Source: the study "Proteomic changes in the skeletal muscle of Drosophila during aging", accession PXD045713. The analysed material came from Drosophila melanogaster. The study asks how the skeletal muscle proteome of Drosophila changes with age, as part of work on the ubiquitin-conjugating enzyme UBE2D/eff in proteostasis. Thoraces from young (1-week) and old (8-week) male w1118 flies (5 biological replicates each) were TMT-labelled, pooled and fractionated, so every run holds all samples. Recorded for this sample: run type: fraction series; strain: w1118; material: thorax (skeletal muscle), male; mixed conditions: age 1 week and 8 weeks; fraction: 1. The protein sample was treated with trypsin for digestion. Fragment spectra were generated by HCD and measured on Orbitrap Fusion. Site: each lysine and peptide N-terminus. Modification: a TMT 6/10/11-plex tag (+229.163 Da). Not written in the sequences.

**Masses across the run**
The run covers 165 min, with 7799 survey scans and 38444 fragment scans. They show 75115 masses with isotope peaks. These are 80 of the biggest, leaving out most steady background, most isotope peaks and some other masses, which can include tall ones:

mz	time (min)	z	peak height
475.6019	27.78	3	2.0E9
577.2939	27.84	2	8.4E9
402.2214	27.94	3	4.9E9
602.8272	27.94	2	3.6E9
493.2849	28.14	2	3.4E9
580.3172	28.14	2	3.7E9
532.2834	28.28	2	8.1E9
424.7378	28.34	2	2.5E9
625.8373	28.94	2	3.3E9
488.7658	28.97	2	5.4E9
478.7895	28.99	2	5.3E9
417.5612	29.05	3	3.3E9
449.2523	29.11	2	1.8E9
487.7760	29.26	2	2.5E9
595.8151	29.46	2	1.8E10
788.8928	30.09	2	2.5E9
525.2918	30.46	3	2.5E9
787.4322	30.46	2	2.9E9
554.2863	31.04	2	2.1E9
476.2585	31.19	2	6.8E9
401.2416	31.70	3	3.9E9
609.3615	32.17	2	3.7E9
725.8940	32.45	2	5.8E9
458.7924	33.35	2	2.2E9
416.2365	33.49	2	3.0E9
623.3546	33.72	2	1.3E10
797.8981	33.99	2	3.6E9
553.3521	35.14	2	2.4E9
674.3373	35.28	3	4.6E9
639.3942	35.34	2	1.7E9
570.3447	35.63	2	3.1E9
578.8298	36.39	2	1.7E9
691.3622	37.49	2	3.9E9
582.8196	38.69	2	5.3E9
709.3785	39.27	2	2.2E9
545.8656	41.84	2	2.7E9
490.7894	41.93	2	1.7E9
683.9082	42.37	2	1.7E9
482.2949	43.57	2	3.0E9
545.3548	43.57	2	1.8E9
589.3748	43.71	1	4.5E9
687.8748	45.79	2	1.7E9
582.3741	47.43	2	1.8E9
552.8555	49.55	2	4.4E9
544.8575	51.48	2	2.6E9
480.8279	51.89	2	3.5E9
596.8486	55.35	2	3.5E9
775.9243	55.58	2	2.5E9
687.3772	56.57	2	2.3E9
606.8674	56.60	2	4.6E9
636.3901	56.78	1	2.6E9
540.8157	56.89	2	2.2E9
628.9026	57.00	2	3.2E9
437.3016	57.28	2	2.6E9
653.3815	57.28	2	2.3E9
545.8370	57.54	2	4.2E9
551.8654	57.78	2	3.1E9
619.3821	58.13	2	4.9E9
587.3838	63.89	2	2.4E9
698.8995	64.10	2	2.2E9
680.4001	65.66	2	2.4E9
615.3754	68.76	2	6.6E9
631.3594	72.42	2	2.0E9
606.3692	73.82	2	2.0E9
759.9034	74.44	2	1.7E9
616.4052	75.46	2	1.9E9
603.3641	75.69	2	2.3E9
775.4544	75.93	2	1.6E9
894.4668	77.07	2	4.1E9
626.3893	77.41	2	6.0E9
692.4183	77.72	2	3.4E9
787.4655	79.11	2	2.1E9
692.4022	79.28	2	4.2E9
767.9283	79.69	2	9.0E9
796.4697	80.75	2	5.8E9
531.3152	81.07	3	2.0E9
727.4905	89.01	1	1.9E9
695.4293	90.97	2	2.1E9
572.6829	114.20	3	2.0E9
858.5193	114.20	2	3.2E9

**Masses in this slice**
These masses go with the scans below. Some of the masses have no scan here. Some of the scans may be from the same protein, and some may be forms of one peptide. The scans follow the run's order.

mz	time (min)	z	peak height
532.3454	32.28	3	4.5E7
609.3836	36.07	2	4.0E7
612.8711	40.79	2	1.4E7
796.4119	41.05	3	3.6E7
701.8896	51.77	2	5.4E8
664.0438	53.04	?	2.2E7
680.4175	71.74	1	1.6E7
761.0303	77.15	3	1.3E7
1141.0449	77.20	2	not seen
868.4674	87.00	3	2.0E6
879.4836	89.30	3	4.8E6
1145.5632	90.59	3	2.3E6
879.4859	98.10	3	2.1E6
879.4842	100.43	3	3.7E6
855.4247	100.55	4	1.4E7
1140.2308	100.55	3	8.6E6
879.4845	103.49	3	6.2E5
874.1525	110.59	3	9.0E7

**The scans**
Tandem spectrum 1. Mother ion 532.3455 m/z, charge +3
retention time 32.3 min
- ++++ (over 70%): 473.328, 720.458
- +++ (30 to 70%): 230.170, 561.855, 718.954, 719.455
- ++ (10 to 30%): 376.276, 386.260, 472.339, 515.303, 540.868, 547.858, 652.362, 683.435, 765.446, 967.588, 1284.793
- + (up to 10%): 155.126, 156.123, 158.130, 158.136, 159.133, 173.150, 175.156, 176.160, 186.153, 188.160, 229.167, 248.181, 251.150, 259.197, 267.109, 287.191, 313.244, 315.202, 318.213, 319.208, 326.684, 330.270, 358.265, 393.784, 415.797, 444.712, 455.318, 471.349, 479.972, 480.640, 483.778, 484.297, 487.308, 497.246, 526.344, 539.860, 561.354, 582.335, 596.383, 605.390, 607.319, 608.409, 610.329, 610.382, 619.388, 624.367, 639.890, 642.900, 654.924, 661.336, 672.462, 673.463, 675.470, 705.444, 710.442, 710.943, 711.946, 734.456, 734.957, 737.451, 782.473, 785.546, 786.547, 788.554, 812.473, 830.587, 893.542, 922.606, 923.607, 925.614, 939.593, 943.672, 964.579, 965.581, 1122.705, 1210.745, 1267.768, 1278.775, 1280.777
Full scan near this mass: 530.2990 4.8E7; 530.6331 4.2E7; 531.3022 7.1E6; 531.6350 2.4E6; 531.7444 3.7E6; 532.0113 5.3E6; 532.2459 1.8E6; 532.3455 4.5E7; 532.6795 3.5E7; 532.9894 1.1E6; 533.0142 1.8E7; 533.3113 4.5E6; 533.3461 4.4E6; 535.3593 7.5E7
Identified fragments:
| m/z | ion |
|---|---|
| 376.276 | y1 +K |
| 473.328 | y2 +P |
| 830.587 | y3 +K |
| 415.797 | y3^2 |
| 943.672 | y4 +L |
| 472.339 | y4^2 |
| 540.868 | y5^2 +H |
| 605.390 | y6^2 +E |
| 654.924 | y7^2 +V |
| 287.191 | b1 +G |
| 386.260 | b2 +V |
| 515.303 | b3 +E |
| 652.362 | b4 +H |
| 326.684 | b4^2 |
| 765.446 | b5 +L |
| 1122.705 | b6 +K |
| 561.855 | b6^2 |
| 610.382 | b7^2 +P |
| 455.318 | y2-H2O |
| 596.383 | y6-H2O^2 |
| 259.197 | a1 |
| 358.265 | a2 |
| 487.308 | a3 |
| 624.367 | a4 |
| 737.451 | a5 |
| 526.344 | precursor-H2O^3 |
| 608.409 | internal HLK |
| 230.170 | intact tag |
Match: GVEHLKPK (prob. 0.99)
From: Titin (sls, Q9I7U4)

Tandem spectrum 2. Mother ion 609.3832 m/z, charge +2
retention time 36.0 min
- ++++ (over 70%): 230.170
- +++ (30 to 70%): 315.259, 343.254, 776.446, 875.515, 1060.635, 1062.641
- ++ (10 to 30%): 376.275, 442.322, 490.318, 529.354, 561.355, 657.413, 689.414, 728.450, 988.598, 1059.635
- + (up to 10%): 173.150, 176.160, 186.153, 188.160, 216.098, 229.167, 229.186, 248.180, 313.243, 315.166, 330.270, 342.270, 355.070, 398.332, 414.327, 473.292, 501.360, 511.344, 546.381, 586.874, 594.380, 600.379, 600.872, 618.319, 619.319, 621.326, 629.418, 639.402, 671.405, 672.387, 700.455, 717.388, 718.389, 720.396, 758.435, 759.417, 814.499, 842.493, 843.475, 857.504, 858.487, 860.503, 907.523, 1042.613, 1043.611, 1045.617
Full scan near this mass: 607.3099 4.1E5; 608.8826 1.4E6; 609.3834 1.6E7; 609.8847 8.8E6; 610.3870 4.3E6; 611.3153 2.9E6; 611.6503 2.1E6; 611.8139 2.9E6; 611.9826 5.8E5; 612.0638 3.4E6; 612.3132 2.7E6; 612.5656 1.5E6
Identified fragments:
| m/z | ion |
|---|---|
| 376.275 | y1 +K |
| 490.318 | y2 +N |
| 561.355 | y3 +A |
| 689.414 | y4 +Q |
| 776.446 | y5 +S |
| 875.515 | y6 +V |
| 343.254 | b1 +I |
| 442.322 | b2 +V |
| 529.354 | b3 +S |
| 657.413 | b4 +Q |
| 728.450 | b5 +A |
| 842.493 | b6 +N |
| 473.292 | y2-NH3 |
| 671.405 | y4-H2O |
| 672.387 | y4-NH3 |
| 758.435 | y5-H2O |
| 759.417 | y5-NH3 |
| 857.504 | y6-H2O |
| 858.487 | y6-NH3 |
| 511.344 | b3-H2O |
| 639.402 | b4-H2O |
| 315.259 | a1 |
| 414.327 | a2 |
| 501.360 | a3 |
| 629.418 | a4 |
| 700.455 | a5 |
| 814.499 | a6 |
| 600.379 | precursor-H2O^2 |
| 600.872 | precursor-NH3^2 |
| 216.098 | internal SQ |
| 315.166 | internal VSQ |
| 230.170 | intact tag |
Match: IVSQANK (prob. 0.99)
From: Titin (sls, Q9I7U4)

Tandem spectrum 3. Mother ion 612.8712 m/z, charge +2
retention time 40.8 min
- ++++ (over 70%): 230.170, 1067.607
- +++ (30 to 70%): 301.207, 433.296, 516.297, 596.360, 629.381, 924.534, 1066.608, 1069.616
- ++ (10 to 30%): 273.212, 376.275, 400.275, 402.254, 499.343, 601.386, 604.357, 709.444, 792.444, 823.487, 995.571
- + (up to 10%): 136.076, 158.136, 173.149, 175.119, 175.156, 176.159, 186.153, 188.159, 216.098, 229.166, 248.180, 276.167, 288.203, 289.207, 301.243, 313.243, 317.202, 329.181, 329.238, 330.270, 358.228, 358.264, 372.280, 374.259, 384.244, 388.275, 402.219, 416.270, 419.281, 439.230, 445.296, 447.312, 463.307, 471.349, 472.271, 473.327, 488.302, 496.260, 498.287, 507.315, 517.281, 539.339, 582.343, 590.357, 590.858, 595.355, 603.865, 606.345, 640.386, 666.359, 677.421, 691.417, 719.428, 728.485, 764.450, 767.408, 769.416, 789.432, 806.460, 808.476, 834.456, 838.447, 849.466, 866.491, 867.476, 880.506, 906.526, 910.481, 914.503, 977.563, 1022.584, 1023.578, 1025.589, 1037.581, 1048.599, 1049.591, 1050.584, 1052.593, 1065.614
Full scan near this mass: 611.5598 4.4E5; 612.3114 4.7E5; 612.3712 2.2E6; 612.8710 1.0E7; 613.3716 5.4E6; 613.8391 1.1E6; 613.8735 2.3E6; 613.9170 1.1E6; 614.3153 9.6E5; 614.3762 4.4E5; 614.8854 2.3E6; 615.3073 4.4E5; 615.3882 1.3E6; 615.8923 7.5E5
Identified fragments:
| m/z | ion |
|---|---|
| 376.275 | y1 +K |
| 433.296 | y2 +G |
| 596.360 | y3 +Y |
| 709.444 | y4 +L |
| 823.487 | y5 +N |
| 924.534 | y6 +T |
| 301.207 | b1 +A |
| 402.254 | b2 +T |
| 516.297 | b3 +N |
| 629.381 | b4 +L |
| 792.444 | b5 +Y |
| 849.466 | b6 +G |
| 358.264 | y1-H2O |
| 416.270 | y2-NH3 |
| 806.460 | y5-NH3 |
| 906.526 | y6-H2O |
| 384.244 | b2-H2O |
| 498.287 | b3-H2O |
| 273.212 | a1 |
| 374.259 | a2 |
| 488.302 | a3 |
| 601.386 | a4 |
| 764.450 | a5 |
| 603.865 | precursor-H2O^2 |
| 604.357 | precursor-NH3^2 |
| 216.098 | internal TN |
| 329.181 | internal TNL |
| 136.076 | imm Y |
| 230.170 | intact tag |
Match: ATNLYGK (prob. 0.99)
From: Titin (sls, Q9I7U4)

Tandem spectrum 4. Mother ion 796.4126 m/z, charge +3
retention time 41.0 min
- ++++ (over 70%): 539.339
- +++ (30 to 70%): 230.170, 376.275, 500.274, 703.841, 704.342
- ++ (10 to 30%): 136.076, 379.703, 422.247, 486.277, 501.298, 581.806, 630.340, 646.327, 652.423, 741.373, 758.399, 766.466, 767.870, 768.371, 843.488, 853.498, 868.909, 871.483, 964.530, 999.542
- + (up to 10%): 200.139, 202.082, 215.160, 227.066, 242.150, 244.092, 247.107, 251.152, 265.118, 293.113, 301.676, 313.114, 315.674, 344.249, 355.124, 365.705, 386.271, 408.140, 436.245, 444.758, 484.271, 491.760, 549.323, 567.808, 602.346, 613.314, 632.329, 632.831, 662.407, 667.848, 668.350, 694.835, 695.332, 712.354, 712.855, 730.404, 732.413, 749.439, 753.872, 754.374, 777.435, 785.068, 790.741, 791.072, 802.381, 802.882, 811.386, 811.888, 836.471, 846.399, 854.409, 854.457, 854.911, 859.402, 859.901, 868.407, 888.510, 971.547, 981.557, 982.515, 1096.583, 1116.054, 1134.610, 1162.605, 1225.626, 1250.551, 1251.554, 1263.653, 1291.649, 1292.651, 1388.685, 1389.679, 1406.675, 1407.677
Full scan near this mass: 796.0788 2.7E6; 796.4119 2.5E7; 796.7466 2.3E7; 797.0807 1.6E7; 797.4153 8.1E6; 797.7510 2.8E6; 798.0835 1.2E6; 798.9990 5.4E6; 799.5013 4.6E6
Identified fragments:
| m/z | ion |
|---|---|
| 376.275 | y1 +K |
| 539.339 | y2 +Y |
| 652.423 | y3 +I |
| 766.466 | y4 +N |
| 853.498 | y5 +S |
| 981.557 | y6 +Q |
| 1096.583 | y7 +D |
| 1225.626 | y8 +E |
| 613.314 | y8^2 |
| 1388.685 | y9 +Y |
| 386.271 | b1 +R |
| 501.298 | b2 +D |
| 251.152 | b2^2 |
| 630.340 | b3 +E |
| 315.674 | b3^2 |
| 758.399 | b4 +Q |
| 379.703 | b4^2 |
| 871.483 | b5 +L |
| 436.245 | b5^2 |
| 999.542 | b6 +Q |
| 500.274 | b6^2 |
| 1162.605 | b7 +Y |
| 581.806 | b7^2 |
| 1291.649 | b8 +E |
| 646.327 | b8^2 |
| 1406.675 | b9 +D |
| 703.841 | b9^2 |
| 767.870 | b10^2 +Q |
| 811.386 | b11^2 +S |
| 868.407 | b12^2 +N |
| 749.439 | y4-NH3 |
| 836.471 | y5-NH3 |
| 964.530 | y6-NH3 |
| 484.271 | b2-NH3 |
| 242.150 | b2-H2O^2 |
| 741.373 | b4-NH3 |
| 854.457 | b5-NH3 |
| 982.515 | b6-NH3 |
| 491.760 | b6-NH3^2 |
| 695.332 | b9-NH3^2 |
| 802.381 | b11-H2O^2 |
| 859.402 | b12-H2O^2 |
| 859.901 | b12-NH3^2 |
| 602.346 | a3 |
| 730.404 | a4 |
| 843.488 | a5 |
| 971.547 | a6 |
| 1134.610 | a7 |
| 1263.653 | a8 |
| 790.741 | precursor-NH3^3 |
| 202.082 | internal SN |
| 244.092 | internal DQ |
| 265.118 | internal YE-CO |
| 293.113 | internal YE |
| 408.140 | internal YED |
| 136.076 | imm Y |
| 230.170 | intact tag |
| 704.342 | b9^2 M+1 |
| 768.371 | b10^2 M+1 |
| 791.072 | precursor-NH3^3 M+1 |
| 802.882 | b11-H2O^2 M+1 |
| 811.888 | b11^2 M+1 |
| 868.909 | b12^2 M+1 |
| 1292.651 | b8 M+1 |
| 1389.679 | y9 M+1 |
| 1407.677 | b9 M+1 |
Match: RDEQLQYEDQSNIYK (prob. 0.99)
From: Titin (sls, Q9I7U4)

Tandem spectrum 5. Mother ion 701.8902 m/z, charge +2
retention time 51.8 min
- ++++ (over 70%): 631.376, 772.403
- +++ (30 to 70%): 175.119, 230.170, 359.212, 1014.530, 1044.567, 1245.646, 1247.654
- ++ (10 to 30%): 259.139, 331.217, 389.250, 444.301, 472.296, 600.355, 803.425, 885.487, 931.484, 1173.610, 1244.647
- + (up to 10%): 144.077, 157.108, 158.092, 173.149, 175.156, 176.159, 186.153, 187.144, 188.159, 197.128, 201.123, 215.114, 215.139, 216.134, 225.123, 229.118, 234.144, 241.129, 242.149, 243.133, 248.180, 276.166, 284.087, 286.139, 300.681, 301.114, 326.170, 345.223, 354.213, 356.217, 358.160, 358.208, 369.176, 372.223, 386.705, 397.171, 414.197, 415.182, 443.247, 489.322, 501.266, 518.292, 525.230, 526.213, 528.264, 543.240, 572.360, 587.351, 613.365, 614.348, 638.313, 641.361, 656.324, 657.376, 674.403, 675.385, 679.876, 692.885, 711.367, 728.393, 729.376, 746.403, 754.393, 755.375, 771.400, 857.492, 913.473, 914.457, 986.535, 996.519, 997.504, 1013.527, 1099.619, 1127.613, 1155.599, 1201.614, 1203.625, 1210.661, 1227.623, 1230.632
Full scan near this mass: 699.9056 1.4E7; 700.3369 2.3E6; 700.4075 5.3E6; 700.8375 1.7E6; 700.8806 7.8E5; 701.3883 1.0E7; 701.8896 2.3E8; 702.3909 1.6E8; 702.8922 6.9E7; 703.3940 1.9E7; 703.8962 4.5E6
Identified fragments:
| m/z | ion |
|---|---|
| 175.119 | y1 +R |
| 276.166 | y2 +T |
| 389.250 | y3 +I |
| 518.292 | y4 +E |
| 631.376 | y5 +L |
| 746.403 | y6 +D |
| 803.425 | y7 +G |
| 931.484 | y8 +Q |
| 1044.567 | y9 +I |
| 359.212 | b1 +E |
| 472.296 | b2 +I |
| 600.355 | b3 +Q |
| 657.376 | b4 +G |
| 772.403 | b5 +D |
| 885.487 | b6 +L |
| 1014.530 | b7 +E |
| 1127.613 | b8 +I |
| 157.108 | y1-H2O |
| 158.092 | y1-NH3 |
| 259.139 | y2-NH3 |
| 372.223 | y3-NH3 |
| 501.266 | y4-NH3 |
| 613.365 | y5-H2O |
| 614.348 | y5-NH3 |
| 728.393 | y6-H2O |
| 729.376 | y6-NH3 |
| 913.473 | y8-H2O |
| 914.457 | y8-NH3 |
| 754.393 | b5-H2O |
| 755.375 | b5-NH3 |
| 996.519 | b7-H2O |
| 997.504 | b7-NH3 |
| 1210.661 | b9-H2O |
| 331.217 | a1 |
| 444.301 | a2 |
| 572.360 | a3 |
| 857.492 | a6 |
| 986.535 | a7 |
| 1099.619 | a8 |
| 692.885 | precursor-H2O^2 |
| 187.144 | internal IT-CO |
| 197.128 | internal IT-H2O |
| 201.123 | internal DL-CO |
| 215.139 | internal IT |
| 225.123 | internal LE-H2O |
| 229.118 | internal DL |
| 242.149 | internal IQ |
| 243.133 | internal LE |
| 286.139 | internal GDL |
| 301.114 | internal QGD |
| 356.217 | internal LEI |
| 358.160 | internal DLE |
| 414.197 | internal IQGD |
| 415.182 | internal GDLE |
| 230.170 | intact tag |
Match: EIQGDLEITR (prob. 0.99)
From: Titin (sls, Q9I7U4)

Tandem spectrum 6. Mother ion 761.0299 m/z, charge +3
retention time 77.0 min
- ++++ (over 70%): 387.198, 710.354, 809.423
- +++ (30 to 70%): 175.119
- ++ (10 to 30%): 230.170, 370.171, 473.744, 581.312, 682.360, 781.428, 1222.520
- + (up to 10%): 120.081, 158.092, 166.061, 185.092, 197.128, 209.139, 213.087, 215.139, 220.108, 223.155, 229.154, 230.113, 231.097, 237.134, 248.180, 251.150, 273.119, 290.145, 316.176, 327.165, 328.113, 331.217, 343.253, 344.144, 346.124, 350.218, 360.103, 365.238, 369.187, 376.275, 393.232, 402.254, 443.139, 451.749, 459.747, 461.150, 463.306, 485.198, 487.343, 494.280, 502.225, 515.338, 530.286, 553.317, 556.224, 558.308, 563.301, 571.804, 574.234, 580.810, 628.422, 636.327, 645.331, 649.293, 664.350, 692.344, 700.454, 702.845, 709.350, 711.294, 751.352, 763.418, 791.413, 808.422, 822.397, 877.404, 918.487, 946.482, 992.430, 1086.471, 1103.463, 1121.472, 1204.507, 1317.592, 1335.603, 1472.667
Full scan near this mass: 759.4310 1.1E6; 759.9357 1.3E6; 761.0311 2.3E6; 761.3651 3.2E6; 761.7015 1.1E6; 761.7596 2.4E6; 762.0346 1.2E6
Identified fragments:
| m/z | ion |
|---|---|
| 175.119 | y1 +R |
| 290.145 | y2 +D |
| 387.198 | y3 +P |
| 502.225 | y4 +D |
| 649.293 | y5 +F |
| 877.404 | y7 +DL |
| 992.430 | y8 +D |
| 1121.472 | y9 +E |
| 1222.520 | y10 +T |
| 1335.603 | y11 +L |
| 1472.667 | y12 +H |
| 393.232 | b1 +Y |
| 494.280 | b2 +T |
| 581.312 | b3 +S |
| 710.354 | b4 +E |
| 809.423 | b5 +V |
| 946.482 | b6 +H |
| 473.744 | b6^2 |
| 530.286 | b7^2 +L |
| 580.810 | b8^2 +T |
| 645.331 | b9^2 +E |
| 702.845 | b10^2 +D |
| 158.092 | y1-NH3 |
| 273.119 | y2-NH3 |
| 369.187 | y3-H2O |
| 370.171 | y3-NH3 |
| 485.198 | y4-NH3 |
| 1103.463 | y9-H2O |
| 1204.507 | y10-H2O |
| 1317.592 | y11-H2O |
| 563.301 | b3-H2O |
| 692.344 | b4-H2O |
| 791.413 | b5-H2O |
| 571.804 | b8-H2O^2 |
| 636.327 | b9-H2O^2 |
| 751.352 | b11-H2O^2 |
| 365.238 | a1 |
| 553.317 | a3 |
| 682.360 | a4 |
| 781.428 | a5 |
| 918.487 | a6 |
| 185.092 | internal DP-CO |
| 197.128 | internal LT-H2O |
| 209.139 | internal VH-CO |
| 213.087 | internal DP |
| 215.139 | internal LT |
| 223.155 | internal HL-CO |
| 231.097 | internal TE |
| 237.134 | internal VH |
| 251.150 | internal HL |
| 328.113 | internal DPD |
| 344.144 | internal DDL |
| 346.124 | internal TED |
| 350.218 | internal VHL |
| 360.103 | internal EDD |
| 461.150 | internal TEDD |
| 120.081 | imm F |
| 230.170 | intact tag |
Match: YTSEVHLTEDDLFDPDR (prob. 0.99)
From: Titin (sls, Q9I7U4)

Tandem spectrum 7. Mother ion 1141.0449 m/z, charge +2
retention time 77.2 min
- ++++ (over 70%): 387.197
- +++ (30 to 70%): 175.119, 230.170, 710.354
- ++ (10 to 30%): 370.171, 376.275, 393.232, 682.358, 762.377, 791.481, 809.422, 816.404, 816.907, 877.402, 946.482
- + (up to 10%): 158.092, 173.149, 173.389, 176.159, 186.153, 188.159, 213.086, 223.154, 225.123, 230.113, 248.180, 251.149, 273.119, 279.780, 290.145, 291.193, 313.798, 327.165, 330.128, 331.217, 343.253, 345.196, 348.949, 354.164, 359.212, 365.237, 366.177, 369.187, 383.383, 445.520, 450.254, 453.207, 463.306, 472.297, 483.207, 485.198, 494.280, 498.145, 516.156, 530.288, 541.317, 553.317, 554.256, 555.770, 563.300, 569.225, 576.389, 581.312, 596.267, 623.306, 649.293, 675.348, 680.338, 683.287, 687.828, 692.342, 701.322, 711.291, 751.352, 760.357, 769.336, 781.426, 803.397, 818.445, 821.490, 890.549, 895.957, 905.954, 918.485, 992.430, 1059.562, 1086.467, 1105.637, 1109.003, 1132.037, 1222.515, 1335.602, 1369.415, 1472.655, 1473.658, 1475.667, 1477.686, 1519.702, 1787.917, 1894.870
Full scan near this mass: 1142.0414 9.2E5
The same neutral mass as scan 6, in a different charge state and at about the same time. Recurring here: scan 6's y2, y3, y5, y7, y8, y10, y11 and y12.
Identified fragments:
| m/z | ion |
|---|---|
| 175.119 | y1 +R |
| 290.145 | y2 +D |
| 387.197 | y3 +P |
| 649.293 | y5 +FD |
| 762.377 | y6 +L |
| 877.402 | y7 +D |
| 992.430 | y8 +D |
| 1222.515 | y10 +TE |
| 1335.602 | y11 +L |
| 1472.655 | y12 +H |
| 393.232 | b1 +Y |
| 494.280 | b2 +T |
| 581.312 | b3 +S |
| 710.354 | b4 +E |
| 809.422 | b5 +V |
| 946.482 | b6 +H |
| 1059.562 | b7 +L |
| 1519.702 | b11 |
| 760.357 | b11^2 |
| 1894.870 | b14 +LFD |
| 158.092 | y1-NH3 |
| 273.119 | y2-NH3 |
| 369.187 | y3-H2O |
| 370.171 | y3-NH3 |
| 485.198 | y4-NH3 |
| 563.300 | b3-H2O |
| 692.342 | b4-H2O |
| 751.352 | b11-H2O^2 |
| 365.237 | a1 |
| 553.317 | a3 |
| 682.358 | a4 |
| 781.426 | a5 |
| 918.485 | a6 |
| 1132.037 | precursor-H2O^2 |
| 213.086 | internal DP |
| 223.154 | internal HL-CO |
| 251.149 | internal HL |
| 366.177 | internal EVH |
| 453.207 | internal SEVH |
| 230.170 | intact tag |
| 1473.658 | y12 M+1 |
Match: YTSEVHLTEDDLFDPDR (prob. 0.99)
From: Titin (sls, Q9I7U4)

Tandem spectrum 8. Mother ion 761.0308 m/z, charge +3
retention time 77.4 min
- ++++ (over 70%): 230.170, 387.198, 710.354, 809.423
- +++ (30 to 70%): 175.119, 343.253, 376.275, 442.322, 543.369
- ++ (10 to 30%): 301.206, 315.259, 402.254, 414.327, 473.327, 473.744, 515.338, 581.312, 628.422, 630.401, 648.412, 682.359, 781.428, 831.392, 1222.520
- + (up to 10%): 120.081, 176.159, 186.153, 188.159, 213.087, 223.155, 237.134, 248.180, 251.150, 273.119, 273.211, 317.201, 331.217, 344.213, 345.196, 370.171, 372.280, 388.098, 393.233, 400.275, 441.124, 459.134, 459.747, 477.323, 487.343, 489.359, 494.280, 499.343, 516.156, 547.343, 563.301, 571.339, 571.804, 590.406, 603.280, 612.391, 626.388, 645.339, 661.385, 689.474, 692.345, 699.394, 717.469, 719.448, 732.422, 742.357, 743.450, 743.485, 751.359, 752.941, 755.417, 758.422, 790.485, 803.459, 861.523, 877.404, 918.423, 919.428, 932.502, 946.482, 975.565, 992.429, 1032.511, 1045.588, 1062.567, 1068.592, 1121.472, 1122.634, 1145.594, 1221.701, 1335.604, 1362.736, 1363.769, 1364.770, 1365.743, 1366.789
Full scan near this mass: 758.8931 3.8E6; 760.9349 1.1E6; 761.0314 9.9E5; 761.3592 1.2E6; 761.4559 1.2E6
Same precursor as scan 6 and at about the same time. The peaks in common include scan 6's b6^2, y1, y3, y7, y8, y9, y10 and y11.
Identified fragments:
| m/z | ion |
|---|---|
| 175.119 | y1 +R |
| 387.198 | y3 +PD |
| 877.404 | y7 |
| 992.429 | y8 +D |
| 1121.472 | y9 +E |
| 1222.520 | y10 +T |
| 1335.604 | y11 +L |
| 393.233 | b1 +Y |
| 494.280 | b2 +T |
| 581.312 | b3 +S |
| 710.354 | b4 +E |
| 809.423 | b5 +V |
| 946.482 | b6 +H |
| 473.744 | b6^2 |
| 273.119 | y2-NH3 |
| 370.171 | y3-NH3 |
| 563.301 | b3-H2O |
| 692.345 | b4-H2O |
| 571.804 | b8-H2O^2 |
| 751.359 | b11-H2O^2 |
| 682.359 | a4 |
| 781.428 | a5 |
| 120.081 | imm F |
| 230.170 | intact tag |
Match: YTSEVHLTEDDLFDPDR (prob. 0.99)
From: Titin (sls, Q9I7U4)

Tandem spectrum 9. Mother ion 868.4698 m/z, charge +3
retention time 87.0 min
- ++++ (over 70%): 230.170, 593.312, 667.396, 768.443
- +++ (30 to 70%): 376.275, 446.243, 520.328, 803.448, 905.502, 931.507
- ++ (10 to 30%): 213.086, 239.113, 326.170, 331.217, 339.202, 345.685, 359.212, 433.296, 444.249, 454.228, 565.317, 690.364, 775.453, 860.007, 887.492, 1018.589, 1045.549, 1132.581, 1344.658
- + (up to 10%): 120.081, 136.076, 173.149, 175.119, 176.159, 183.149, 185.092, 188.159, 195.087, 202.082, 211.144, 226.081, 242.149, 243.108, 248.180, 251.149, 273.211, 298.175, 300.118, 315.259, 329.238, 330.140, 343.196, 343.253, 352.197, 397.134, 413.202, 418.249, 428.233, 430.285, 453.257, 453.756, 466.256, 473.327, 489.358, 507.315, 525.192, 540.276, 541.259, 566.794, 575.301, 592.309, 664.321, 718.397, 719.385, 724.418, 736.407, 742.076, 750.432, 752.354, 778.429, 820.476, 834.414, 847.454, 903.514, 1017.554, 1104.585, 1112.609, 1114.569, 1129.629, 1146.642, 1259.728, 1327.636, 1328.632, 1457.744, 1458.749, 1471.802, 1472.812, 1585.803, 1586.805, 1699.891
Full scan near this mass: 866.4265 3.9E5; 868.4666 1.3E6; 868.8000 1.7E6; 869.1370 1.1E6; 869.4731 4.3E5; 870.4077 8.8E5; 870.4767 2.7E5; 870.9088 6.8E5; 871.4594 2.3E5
Identified fragments:
| m/z | ion |
|---|---|
| 376.275 | y1 +K |
| 433.296 | y2 +G |
| 520.328 | y3 +S |
| 667.396 | y4 +F |
| 768.443 | y5 +T |
| 905.502 | y6 +H |
| 453.257 | y6^2 |
| 1018.589 | y7 +I |
| 1146.642 | y8 +Q |
| 1259.728 | y9 +L |
| 1471.802 | y11 +PD |
| 736.407 | y11^2 |
| 359.212 | b1 +E |
| 446.243 | b2 +S |
| 593.312 | b3 +F |
| 690.364 | b4 +P |
| 803.448 | b5 +I |
| 931.507 | b6 +Q |
| 1045.549 | b7 +N |
| 1132.581 | b8 +S |
| 1344.658 | b10 +PD |
| 1457.744 | b11 +L |
| 1585.803 | b12 +Q |
| 1114.569 | b18^2 |
| 750.432 | y5-H2O |
| 887.492 | y6-H2O |
| 444.249 | y6-H2O^2 |
| 428.233 | b2-H2O |
| 575.301 | b3-H2O |
| 1327.636 | b10-NH3 |
| 331.217 | a1 |
| 418.249 | a2 |
| 565.317 | a3 |
| 775.453 | a5 |
| 903.514 | a6 |
| 1017.554 | a7 |
| 1104.585 | a8 |
| 183.149 | internal PI-CO |
| 185.092 | internal SP |
| 202.082 | internal NS |
| 211.144 | internal PI |
| 213.086 | internal PD |
| 239.113 | internal HT |
| 242.149 | internal IQ |
| 243.108 | internal QN |
| 251.149 | internal IH |
| 300.118 | internal SPD |
| 326.170 | internal PDL |
| 330.140 | internal QNS |
| 339.202 | internal PIQ |
| 352.197 | internal IHT |
| 413.202 | internal SPDL |
| 454.228 | internal PDLQ |
| 540.276 | internal PIQNS |
| 120.081 | imm F |
| 230.170 | intact tag |
| 453.756 | y6^2 M+1 |
| 1328.632 | b10-NH3 M+1 |
| 1458.749 | b11 M+1 |
| 1586.805 | b12 M+1 |
Match: ESFPIQNSPDLQIHTFSGK (prob. 0.99)
From: Titin (sls, Q9I7U4)

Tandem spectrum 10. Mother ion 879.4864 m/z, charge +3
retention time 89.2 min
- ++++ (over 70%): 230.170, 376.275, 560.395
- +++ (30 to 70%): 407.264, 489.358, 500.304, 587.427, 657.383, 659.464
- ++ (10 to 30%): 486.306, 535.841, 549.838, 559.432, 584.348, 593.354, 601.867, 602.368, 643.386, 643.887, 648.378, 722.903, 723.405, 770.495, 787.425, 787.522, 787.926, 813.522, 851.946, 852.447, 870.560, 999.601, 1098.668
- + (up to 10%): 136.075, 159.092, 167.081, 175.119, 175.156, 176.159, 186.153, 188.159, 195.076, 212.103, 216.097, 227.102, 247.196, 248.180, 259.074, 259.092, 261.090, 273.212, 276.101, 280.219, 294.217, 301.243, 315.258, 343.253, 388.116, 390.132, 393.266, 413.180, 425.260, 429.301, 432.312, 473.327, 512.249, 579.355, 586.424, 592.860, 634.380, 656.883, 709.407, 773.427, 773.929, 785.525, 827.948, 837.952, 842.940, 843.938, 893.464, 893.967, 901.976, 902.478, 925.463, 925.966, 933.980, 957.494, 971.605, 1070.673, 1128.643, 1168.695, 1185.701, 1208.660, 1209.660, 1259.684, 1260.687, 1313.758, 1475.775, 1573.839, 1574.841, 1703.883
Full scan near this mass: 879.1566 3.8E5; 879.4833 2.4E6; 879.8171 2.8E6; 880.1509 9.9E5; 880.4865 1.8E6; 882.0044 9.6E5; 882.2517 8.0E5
Identified fragments:
| m/z | ion |
|---|---|
| 376.275 | y1 +K |
| 489.358 | y2 +L |
| 560.395 | y3 +A |
| 659.464 | y4 +V |
| 787.522 | y5 +Q |
| 587.427 | b1 +K |
| 294.217 | b1^2 |
| 813.522 | b3 +PE |
| 407.264 | b3^2 |
| 999.601 | b4 +W |
| 500.304 | b4^2 |
| 1098.668 | b5 +V |
| 549.838 | b5^2 |
| 1185.701 | b6 +S |
| 593.354 | b6^2 |
| 1313.758 | b7 +Q |
| 657.383 | b7^2 |
| 722.903 | b8^2 +M |
| 1573.839 | b9 +E |
| 787.425 | b9^2 |
| 851.946 | b10^2 +E |
| 925.463 | b11^2 +M(ox) |
| 770.495 | y5-NH3 |
| 870.560 | y6-CH4SO |
| 1128.643 | y8-CH4SO |
| 1259.684 | y9-CH4SO |
| 584.348 | b6-H2O^2 |
| 648.378 | b7-H2O^2 |
| 842.940 | b10-H2O^2 |
| 559.432 | a1 |
| 785.525 | a3 |
| 971.605 | a4 |
| 1070.673 | a5 |
| 216.097 | internal SQ |
| 227.102 | internal PE |
| 259.092 | internal EE |
| 261.090 | internal ME |
| 276.101 | internal M(ox)Q |
| 390.132 | internal MEE |
| 413.180 | internal PEW |
| 512.249 | internal PEWV |
| 159.092 | imm W |
| 230.170 | intact tag |
| 723.405 | b8^2 M+1 |
| 787.926 | b9^2 M+1 |
| 852.447 | b10^2 M+1 |
| 925.966 | b11^2 M+1 |
| 1260.687 | y9-CH4SO M+1 |
| 1574.841 | b9 M+1 |
Match: KPEWVSQMEEM(ox)QVALK (prob. 0.99)
From: Titin (sls, Q9I7U4)

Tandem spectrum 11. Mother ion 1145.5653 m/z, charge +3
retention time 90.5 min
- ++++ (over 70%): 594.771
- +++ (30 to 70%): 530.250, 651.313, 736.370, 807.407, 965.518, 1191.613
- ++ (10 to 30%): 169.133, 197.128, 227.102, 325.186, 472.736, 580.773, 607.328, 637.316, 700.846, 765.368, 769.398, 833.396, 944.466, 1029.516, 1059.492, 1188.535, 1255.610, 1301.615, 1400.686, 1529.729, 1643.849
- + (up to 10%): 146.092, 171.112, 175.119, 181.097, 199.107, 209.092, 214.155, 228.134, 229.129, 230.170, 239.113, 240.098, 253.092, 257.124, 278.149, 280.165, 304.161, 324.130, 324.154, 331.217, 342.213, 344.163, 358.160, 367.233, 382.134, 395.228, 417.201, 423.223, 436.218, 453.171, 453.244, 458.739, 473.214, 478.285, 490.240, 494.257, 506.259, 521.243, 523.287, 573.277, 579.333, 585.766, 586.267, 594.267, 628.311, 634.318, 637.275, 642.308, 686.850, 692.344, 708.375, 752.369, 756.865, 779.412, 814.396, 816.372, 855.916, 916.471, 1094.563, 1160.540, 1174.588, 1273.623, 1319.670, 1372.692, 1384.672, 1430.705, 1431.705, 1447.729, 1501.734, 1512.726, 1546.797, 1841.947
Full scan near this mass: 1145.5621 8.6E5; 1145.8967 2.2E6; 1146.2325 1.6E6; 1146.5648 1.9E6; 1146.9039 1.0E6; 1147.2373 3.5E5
Identified fragments:
| m/z | ion |
|---|---|
| 175.119 | y1 +R |
| 304.161 | y2 +E |
| 490.240 | y3 +W |
| 637.275 | y4 +M(ox) |
| 833.396 | y6 +PV |
| 417.201 | y6^2 |
| 1029.516 | y8 +PV |
| 1255.610 | y10 +PE |
| 628.311 | y10^2 |
| 692.344 | y11^2 +Q |
| 331.217 | b1 +T |
| 478.285 | b2 +F |
| 607.328 | b3 +E |
| 736.370 | b4 +E |
| 807.407 | b5 +A |
| 944.466 | b6 +H |
| 472.736 | b6^2 |
| 1059.492 | b7 +D |
| 530.250 | b7^2 |
| 1188.535 | b8 +E |
| 594.771 | b8^2 |
| 1301.615 | b9 +L |
| 651.313 | b9^2 |
| 1400.686 | b10 +V |
| 700.846 | b10^2 |
| 1529.729 | b11 +E |
| 765.368 | b11^2 |
| 473.214 | y3-NH3 |
| 573.277 | y4-CH4SO |
| 769.398 | y6-CH4SO |
| 816.372 | y6-NH3 |
| 965.518 | y8-CH4SO |
| 506.259 | y8-H2O^2 |
| 1094.563 | y9-CH4SO |
| 1191.613 | y10-CH4SO |
| 1319.670 | y11-CH4SO |
| 1447.729 | y12-CH4SO |
| 1546.797 | y13-CH4SO |
| 1643.849 | y14-CH4SO |
| 1841.947 | y16-CH4SO |
| 521.243 | b7-H2O^2 |
| 585.766 | b8-H2O^2 |
| 642.308 | b9-H2O^2 |
| 579.333 | a3 |
| 708.375 | a4 |
| 779.412 | a5 |
| 916.471 | a6 |
| 1160.540 | a8 |
| 1273.623 | a9 |
| 1372.692 | a10 |
| 1501.734 | a11 |
| 169.133 | internal PV-CO |
| 171.112 | internal PT-CO |
| 181.097 | internal PT-H2O |
| 197.128 | internal PV |
| 199.107 | internal PT |
| 209.092 | internal EP-H2O |
| 227.102 | internal EP |
| 228.134 | internal VQ |
| 229.129 | internal QQ-CO |
| 253.092 | internal HD |
| 257.124 | internal QQ |
| 324.130 | internal AHD |
| 324.154 | internal PEP |
| 325.186 | internal PVQ |
| 344.163 | internal PVM(ox) |
| 358.160 | internal DEL |
| 382.134 | internal HDE |
| 395.228 | internal PTPV |
| 423.223 | internal PEPV |
| 453.171 | internal EAHD |
| 453.244 | internal PVQQ |
| 523.287 | internal PTPVQ |
| 230.170 | intact tag |
| 586.267 | b8-H2O^2 M+1 |
Match: TFEEAHDELVEPTPVQQPEPVPVM(ox)WER (prob. 0.99)
From: Titin (sls, Q9I7U4)

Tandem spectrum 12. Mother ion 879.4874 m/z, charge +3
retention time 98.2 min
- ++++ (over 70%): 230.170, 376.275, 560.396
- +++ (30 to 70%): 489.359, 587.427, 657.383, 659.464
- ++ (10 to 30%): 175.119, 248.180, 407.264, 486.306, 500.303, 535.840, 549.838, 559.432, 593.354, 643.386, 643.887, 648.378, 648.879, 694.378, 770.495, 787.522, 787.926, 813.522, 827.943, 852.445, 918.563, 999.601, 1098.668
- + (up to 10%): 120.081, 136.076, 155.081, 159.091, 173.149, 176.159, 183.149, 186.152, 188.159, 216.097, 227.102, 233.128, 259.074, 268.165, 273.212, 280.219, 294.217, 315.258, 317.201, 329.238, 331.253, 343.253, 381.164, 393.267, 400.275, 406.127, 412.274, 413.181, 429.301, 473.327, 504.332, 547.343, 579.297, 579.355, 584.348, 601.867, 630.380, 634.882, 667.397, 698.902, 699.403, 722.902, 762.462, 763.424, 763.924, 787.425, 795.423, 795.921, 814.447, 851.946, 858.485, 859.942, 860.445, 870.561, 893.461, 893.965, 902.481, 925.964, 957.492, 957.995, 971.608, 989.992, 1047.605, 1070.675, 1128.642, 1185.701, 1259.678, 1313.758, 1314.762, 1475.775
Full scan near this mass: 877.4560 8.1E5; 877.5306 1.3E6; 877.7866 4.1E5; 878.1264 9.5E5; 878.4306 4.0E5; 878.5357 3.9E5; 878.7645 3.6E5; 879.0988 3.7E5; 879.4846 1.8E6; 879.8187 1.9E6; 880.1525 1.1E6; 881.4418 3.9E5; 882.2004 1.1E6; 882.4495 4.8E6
Same precursor as scan 10, but 9 min later. A modification may sit on another residue here, which would move the fragments between the two sites. Recurring here: scan 10's b6^2, b7, b7^2, y1, y2, y3, y4 and y5.
Identified fragments:
| m/z | ion |
|---|---|
| 376.275 | y1 +K |
| 489.359 | y2 +L |
| 560.396 | y3 +A |
| 659.464 | y4 +V |
| 787.522 | y5 +Q |
| 918.563 | y6 +M |
| 1047.605 | y7 +E |
| 587.427 | b1 +K |
| 294.217 | b1^2 |
| 813.522 | b3 +PE |
| 407.264 | b3^2 |
| 999.601 | b4 +W |
| 500.303 | b4^2 |
| 1098.668 | b5 +V |
| 549.838 | b5^2 |
| 1185.701 | b6 +S |
| 593.354 | b6^2 |
| 1313.758 | b7 +Q |
| 657.383 | b7^2 |
| 795.423 | b9^2 +M(ox)E |
| 859.942 | b10^2 +E |
| 770.495 | y5-NH3 |
| 1259.678 | y9-CH4SO |
| 584.348 | b6-H2O^2 |
| 648.378 | b7-H2O^2 |
| 559.432 | a1 |
| 971.608 | a4 |
| 1070.675 | a5 |
| 216.097 | internal SQ |
| 227.102 | internal PE |
| 406.127 | internal M(ox)EE |
| 413.181 | internal PEW |
| 159.091 | imm W |
| 230.170 | intact tag |
| 648.879 | b7-H2O^2 M+1 |
| 795.921 | b9^2 M+1 |
| 860.445 | b10^2 M+1 |
| 1314.762 | b7 M+1 |
Match: KPEWVSQM(ox)EEMQVALK (prob. 0.98)
From: Titin (sls, Q9I7U4)

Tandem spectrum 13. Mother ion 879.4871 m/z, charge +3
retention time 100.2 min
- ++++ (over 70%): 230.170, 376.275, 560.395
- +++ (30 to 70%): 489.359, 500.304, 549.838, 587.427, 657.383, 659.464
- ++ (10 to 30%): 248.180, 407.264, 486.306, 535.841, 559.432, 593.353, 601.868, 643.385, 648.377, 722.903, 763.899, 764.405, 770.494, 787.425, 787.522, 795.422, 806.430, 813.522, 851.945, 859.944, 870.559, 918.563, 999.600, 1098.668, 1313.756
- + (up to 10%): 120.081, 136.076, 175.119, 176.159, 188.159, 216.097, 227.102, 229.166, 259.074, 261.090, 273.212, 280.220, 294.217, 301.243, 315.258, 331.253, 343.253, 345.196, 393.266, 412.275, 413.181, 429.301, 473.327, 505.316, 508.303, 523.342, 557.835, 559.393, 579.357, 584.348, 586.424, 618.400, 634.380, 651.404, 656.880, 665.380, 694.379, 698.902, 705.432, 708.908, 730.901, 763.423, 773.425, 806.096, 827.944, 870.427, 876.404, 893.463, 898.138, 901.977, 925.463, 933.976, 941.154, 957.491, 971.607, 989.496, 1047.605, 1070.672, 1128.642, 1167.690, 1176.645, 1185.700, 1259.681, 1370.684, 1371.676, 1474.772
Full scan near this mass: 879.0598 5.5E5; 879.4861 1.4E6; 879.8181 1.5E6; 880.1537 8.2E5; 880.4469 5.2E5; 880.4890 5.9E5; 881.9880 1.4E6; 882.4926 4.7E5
Same precursor as scan 12, but 2 min later. The peaks in common include scan 12's b10^2, y1, y2, y3, y4, y5, y6 and y7.
Identified fragments:
| m/z | ion |
|---|---|
| 376.275 | y1 +K |
| 489.359 | y2 +L |
| 560.395 | y3 +A |
| 659.464 | y4 +V |
| 787.522 | y5 +Q |
| 918.563 | y6 +M |
| 1047.605 | y7 +E |
| 1176.645 | y8 +E |
| 587.427 | b1 +K |
| 294.217 | b1^2 |
| 813.522 | b3 +PE |
| 407.264 | b3^2 |
| 999.600 | b4 +W |
| 500.304 | b4^2 |
| 1098.668 | b5 +V |
| 549.838 | b5^2 |
| 1185.700 | b6 +S |
| 593.353 | b6^2 |
| 1313.756 | b7 +Q |
| 657.383 | b7^2 |
| 730.901 | b8^2 +M(ox) |
| 795.422 | b9^2 +E |
| 859.944 | b10^2 +E |
| 925.463 | b11^2 +M |
| 989.496 | b12^2 +Q |
| 770.494 | y5-NH3 |
| 1259.681 | y9-CH4SO |
| 1474.772 | y11-CH4SO |
| 1167.690 | b6-H2O |
| 584.348 | b6-H2O^2 |
| 648.377 | b7-H2O^2 |
| 559.432 | a1 |
| 971.607 | a4 |
| 1070.672 | a5 |
| 216.097 | internal SQ |
| 227.102 | internal PE |
| 261.090 | internal EM |
| 413.181 | internal PEW |
| 230.170 | intact tag |
Match: KPEWVSQM(ox)EEMQVALK (prob. 0.99)
From: Titin (sls, Q9I7U4)

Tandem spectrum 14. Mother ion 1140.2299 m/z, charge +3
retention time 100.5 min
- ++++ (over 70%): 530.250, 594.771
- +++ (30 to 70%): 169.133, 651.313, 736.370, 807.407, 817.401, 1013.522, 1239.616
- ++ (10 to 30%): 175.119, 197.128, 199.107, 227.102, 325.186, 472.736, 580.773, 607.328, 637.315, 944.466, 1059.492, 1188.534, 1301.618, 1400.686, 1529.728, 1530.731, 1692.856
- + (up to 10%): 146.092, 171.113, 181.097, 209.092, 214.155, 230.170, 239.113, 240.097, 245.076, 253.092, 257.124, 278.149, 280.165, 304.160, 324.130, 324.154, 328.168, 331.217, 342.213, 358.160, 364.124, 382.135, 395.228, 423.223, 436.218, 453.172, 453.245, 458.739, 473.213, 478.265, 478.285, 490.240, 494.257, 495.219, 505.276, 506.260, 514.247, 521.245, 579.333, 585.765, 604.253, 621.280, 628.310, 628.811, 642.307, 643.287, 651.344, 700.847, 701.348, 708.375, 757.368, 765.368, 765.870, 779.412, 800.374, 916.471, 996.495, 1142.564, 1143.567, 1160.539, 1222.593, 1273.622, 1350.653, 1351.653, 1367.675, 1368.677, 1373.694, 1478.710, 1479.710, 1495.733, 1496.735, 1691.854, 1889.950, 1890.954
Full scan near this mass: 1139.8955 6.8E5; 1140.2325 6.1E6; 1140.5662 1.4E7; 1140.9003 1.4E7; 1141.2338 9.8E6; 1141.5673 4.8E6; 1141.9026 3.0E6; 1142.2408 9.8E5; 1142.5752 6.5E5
Relative to scan 11, the neutral mass is about 16.01 Da lighter. Recurring here: scan 11's b9^2, b10, b10^2, b11, b11^2, y1, y2 and y3. Moved by the same mass: that scan's y4 to 621.280, y6 to 817.401, y8 to 1013.522, y10 to 1239.616.
Identified fragments:
| m/z | ion |
|---|---|
| 175.119 | y1 +R |
| 304.160 | y2 +E |
| 490.240 | y3 +W |
| 621.280 | y4 +M |
| 817.401 | y6 +PV |
| 916.471 | y7 +V |
| 458.739 | y7^2 |
| 1013.522 | y8 +P |
| 1142.564 | y9 +E |
| 1239.616 | y10 +P |
| 1367.675 | y11 +Q |
| 1495.733 | y12 +Q |
| 1691.854 | y14 +PV |
| 1889.950 | y16 +PT |
| 331.217 | b1 +T |
| 478.285 | b2 +F |
| 607.328 | b3 +E |
| 736.370 | b4 +E |
| 807.407 | b5 +A |
| 944.466 | b6 +H |
| 472.736 | b6^2 |
| 1059.492 | b7 +D |
| 530.250 | b7^2 |
| 1188.534 | b8 +E |
| 594.771 | b8^2 |
| 1301.618 | b9 +L |
| 651.313 | b9^2 |
| 1400.686 | b10 +V |
| 700.847 | b10^2 |
| 1529.728 | b11 +E |
| 765.368 | b11^2 |
| 473.213 | y3-NH3 |
| 604.253 | y4-NH3 |
| 800.374 | y6-NH3 |
| 996.495 | y8-NH3 |
| 1222.593 | y10-NH3 |
| 1350.653 | y11-NH3 |
| 1478.710 | y12-NH3 |
| 521.245 | b7-H2O^2 |
| 585.765 | b8-H2O^2 |
| 642.307 | b9-H2O^2 |
| 579.333 | a3 |
| 708.375 | a4 |
| 779.412 | a5 |
| 1160.539 | a8 |
| 1273.622 | a9 |
| 169.133 | internal PV-CO |
| 171.113 | internal PT-CO |
| 181.097 | internal PT-H2O |
| 197.128 | internal PV |
| 199.107 | internal PT |
| 209.092 | internal EP-H2O |
| 227.102 | internal EP |
| 245.076 | internal DE |
| 253.092 | internal HD |
| 257.124 | internal QQ |
| 324.130 | internal AHD |
| 324.154 | internal PEP |
| 325.186 | internal PVQ |
| 328.168 | internal PVM |
| 358.160 | internal DEL |
| 364.124 | internal HDE-H2O |
| 382.135 | internal HDE |
| 395.228 | internal PTPV |
| 423.223 | internal PEPV |
| 453.172 | internal EAHD |
| 453.245 | internal PVQQ |
| 495.219 | internal HDEL |
| 514.247 | internal PVMW |
| 643.287 | internal PVMWE |
| 651.344 | internal PTPVQQ |
| 230.170 | intact tag |
| 701.348 | b10^2 M+1 |
| 765.870 | b11^2 M+1 |
| 1143.567 | y9 M+1 |
| 1351.653 | y11-NH3 M+1 |
| 1368.677 | y11 M+1 |
| 1479.710 | y12-NH3 M+1 |
| 1496.735 | y12 M+1 |
| 1530.731 | b11 M+1 |
| 1692.856 | y14 M+1 |
| 1890.954 | y16 M+1 |
Match: TFEEAHDELVEPTPVQQPEPVPVMWER (prob. 0.99)
From: Titin (sls, Q9I7U4)

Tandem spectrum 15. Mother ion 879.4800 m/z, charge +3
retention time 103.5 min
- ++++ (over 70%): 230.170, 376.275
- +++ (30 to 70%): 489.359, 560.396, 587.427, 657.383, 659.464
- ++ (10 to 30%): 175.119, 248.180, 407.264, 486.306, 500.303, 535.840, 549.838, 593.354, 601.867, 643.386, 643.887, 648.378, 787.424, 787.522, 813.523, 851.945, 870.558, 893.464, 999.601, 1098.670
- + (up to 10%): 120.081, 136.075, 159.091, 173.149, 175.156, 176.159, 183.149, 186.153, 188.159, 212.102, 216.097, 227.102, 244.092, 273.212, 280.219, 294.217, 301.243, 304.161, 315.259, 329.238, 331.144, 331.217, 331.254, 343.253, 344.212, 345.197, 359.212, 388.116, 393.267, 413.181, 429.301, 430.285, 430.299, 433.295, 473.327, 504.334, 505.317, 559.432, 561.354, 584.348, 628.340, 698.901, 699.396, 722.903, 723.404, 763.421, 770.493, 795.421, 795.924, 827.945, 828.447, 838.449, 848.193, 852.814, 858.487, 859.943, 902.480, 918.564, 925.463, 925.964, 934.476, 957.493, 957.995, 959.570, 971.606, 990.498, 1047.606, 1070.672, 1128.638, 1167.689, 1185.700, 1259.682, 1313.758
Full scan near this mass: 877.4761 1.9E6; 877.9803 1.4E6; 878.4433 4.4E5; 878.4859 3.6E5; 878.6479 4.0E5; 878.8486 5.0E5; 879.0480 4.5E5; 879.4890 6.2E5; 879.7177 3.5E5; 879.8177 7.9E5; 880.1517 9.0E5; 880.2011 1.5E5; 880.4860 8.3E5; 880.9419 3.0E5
The same precursor as scan 10, but 14 min later. A modification may sit on another residue here, which would move the fragments between the two sites. Shared peaks include scan 10's b7, b7^2, b11^2, y1, y2, y3, y4 and y5.
Identified fragments:
| m/z | ion |
|---|---|
| 376.275 | y1 +K |
| 489.359 | y2 +L |
| 560.396 | y3 +A |
| 659.464 | y4 +V |
| 787.522 | y5 +Q |
| 918.564 | y6 +M |
| 1047.606 | y7 +E |
| 587.427 | b1 +K |
| 294.217 | b1^2 |
| 813.523 | b3 +PE |
| 407.264 | b3^2 |
| 999.601 | b4 +W |
| 500.303 | b4^2 |
| 1098.670 | b5 +V |
| 549.838 | b5^2 |
| 1185.700 | b6 +S |
| 593.354 | b6^2 |
| 1313.758 | b7 +Q |
| 657.383 | b7^2 |
| 795.421 | b9^2 +M(ox)E |
| 859.943 | b10^2 +E |
| 925.463 | b11^2 +M |
| 770.493 | y5-NH3 |
| 1259.682 | y9-CH4SO |
| 1167.689 | b6-H2O |
| 584.348 | b6-H2O^2 |
| 648.378 | b7-H2O^2 |
| 559.432 | a1 |
| 971.606 | a4 |
| 1070.672 | a5 |
| 216.097 | internal SQ |
| 227.102 | internal PE |
| 413.181 | internal PEW |
| 159.091 | imm W |
| 230.170 | intact tag |
| 795.924 | b9^2 M+1 |
| 925.964 | b11^2 M+1 |
Match: KPEWVSQM(ox)EEMQVALK (prob. 0.90) / KPEWVSQMEEM(ox)QVALK (prob. 0.10)
From: Titin (sls, Q9I7U4)

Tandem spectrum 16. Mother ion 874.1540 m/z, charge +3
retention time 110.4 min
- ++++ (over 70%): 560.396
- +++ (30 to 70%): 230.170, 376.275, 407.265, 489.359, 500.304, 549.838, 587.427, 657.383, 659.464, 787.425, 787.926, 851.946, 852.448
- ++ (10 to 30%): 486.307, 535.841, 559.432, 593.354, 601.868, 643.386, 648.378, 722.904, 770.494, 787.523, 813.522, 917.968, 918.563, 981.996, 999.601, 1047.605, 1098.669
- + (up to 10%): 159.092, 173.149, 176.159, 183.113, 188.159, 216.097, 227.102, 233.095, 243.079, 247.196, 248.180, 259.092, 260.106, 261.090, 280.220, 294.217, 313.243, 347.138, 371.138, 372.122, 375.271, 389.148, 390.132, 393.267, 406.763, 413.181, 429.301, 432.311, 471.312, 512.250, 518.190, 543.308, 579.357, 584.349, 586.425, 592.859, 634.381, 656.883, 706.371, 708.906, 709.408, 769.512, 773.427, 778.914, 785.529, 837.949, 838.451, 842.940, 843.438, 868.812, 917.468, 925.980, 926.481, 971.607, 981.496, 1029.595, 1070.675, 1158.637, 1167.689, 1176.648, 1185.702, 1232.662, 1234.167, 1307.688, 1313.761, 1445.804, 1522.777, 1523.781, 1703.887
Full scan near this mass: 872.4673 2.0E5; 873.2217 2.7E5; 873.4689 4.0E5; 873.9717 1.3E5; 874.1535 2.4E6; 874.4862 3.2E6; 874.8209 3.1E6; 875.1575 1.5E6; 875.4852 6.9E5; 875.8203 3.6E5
Against scan 15, the neutral mass is about 15.98 Da lighter. Recurring here: that scan's b7^2, y1, y2, y3, y4, y5, y6 and y7. Shifted by that mass, divided by the ion's charge: scan 15's b9^2 to 787.425, b10^2 to 851.946, b11^2 to 917.468.
Identified fragments:
| m/z | ion |
|---|---|
| 376.275 | y1 +K |
| 489.359 | y2 +L |
| 560.396 | y3 +A |
| 659.464 | y4 +V |
| 787.523 | y5 +Q |
| 918.563 | y6 +M |
| 1047.605 | y7 +E |
| 1176.648 | y8 +E |
| 1307.688 | y9 +M |
| 1522.777 | y11 +SQ |
| 587.427 | b1 +K |
| 294.217 | b1^2 |
| 813.522 | b3 +PE |
| 407.265 | b3^2 |
| 999.601 | b4 +W |
| 500.304 | b4^2 |
| 1098.669 | b5 +V |
| 549.838 | b5^2 |
| 1185.702 | b6 +S |
| 593.354 | b6^2 |
| 1313.761 | b7 +Q |
| 657.383 | b7^2 |
| 722.904 | b8^2 +M |
| 787.425 | b9^2 +E |
| 851.946 | b10^2 +E |
| 917.468 | b11^2 +M |
| 981.496 | b12^2 +Q |
| 770.494 | y5-NH3 |
| 1029.595 | y7-H2O |
| 1158.637 | y8-H2O |
| 1167.689 | b6-H2O |
| 584.349 | b6-H2O^2 |
| 648.378 | b7-H2O^2 |
| 778.914 | b9-NH3^2 |
| 842.940 | b10-H2O^2 |
| 843.438 | b10-NH3^2 |
| 559.432 | a1 |
| 785.529 | a3 |
| 971.607 | a4 |
| 1070.675 | a5 |
| 216.097 | internal SQ |
| 227.102 | internal PE |
| 233.095 | internal ME-CO |
| 243.079 | internal ME-H2O |
| 259.092 | internal EE |
| 260.106 | internal QM |
| 261.090 | internal ME |
| 347.138 | internal SQM |
| 371.138 | internal QME-H2O |
| 372.122 | internal MEE-H2O |
| 389.148 | internal QME |
| 390.132 | internal MEE |
| 413.181 | internal PEW |
| 512.250 | internal PEWV |
| 518.190 | internal QMEE |
| 159.092 | imm W |
| 230.170 | intact tag |
| 787.926 | b9^2 M+1 |
| 852.448 | b10^2 M+1 |
| 917.968 | b11^2 M+1 |
| 981.996 | b12^2 M+1 |
| 1523.781 | y11 M+1 |
Match: KPEWVSQMEEMQVALK (prob. 0.99)
From: Titin (sls, Q9I7U4)

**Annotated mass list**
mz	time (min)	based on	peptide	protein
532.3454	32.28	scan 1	GVEHLKPK	sls
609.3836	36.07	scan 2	IVSQANK	sls
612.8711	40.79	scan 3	ATNLYGK	sls
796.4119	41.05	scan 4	RDEQLQYEDQSNIYK	sls
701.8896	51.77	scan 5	EIQGDLEITR	sls
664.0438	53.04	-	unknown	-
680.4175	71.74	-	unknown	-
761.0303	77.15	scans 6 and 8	YTSEVHLTEDDLFDPDR	sls
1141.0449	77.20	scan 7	YTSEVHLTEDDLFDPDR	sls
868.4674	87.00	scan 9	ESFPIQNSPDLQIHTFSGK	sls
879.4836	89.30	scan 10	KPEWVSQMEEM(ox)QVALK	sls
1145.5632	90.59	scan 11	TFEEAHDELVEPTPVQQPEPVPVM(ox)WER	sls
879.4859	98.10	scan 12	KPEWVSQM(ox)EEMQVALK	sls
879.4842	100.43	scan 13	KPEWVSQM(ox)EEMQVALK	sls
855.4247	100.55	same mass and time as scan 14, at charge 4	TFEEAHDELVEPTPVQQPEPVPVMWER	sls
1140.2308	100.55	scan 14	TFEEAHDELVEPTPVQQPEPVPVMWER	sls
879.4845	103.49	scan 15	KPEWVSQM(ox)EEMQVALK (site uncertain)	sls
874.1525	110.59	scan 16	KPEWVSQMEEMQVALK	sls

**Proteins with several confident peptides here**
- Scans 1, 2, 3, 4, 5, 6, 7, 8, 9, 10, 11, 12, 13, 14, 15 and 16: 9 peptides of Titin (sls, Q9I7U4). These scans cover residues 3934-3950, 4031-4037, 4236-4243, 4354-4363, 4430-4448, 5120-5134, 5349-5375, 6889-6895 and 7168-7183 of its 18141 residues.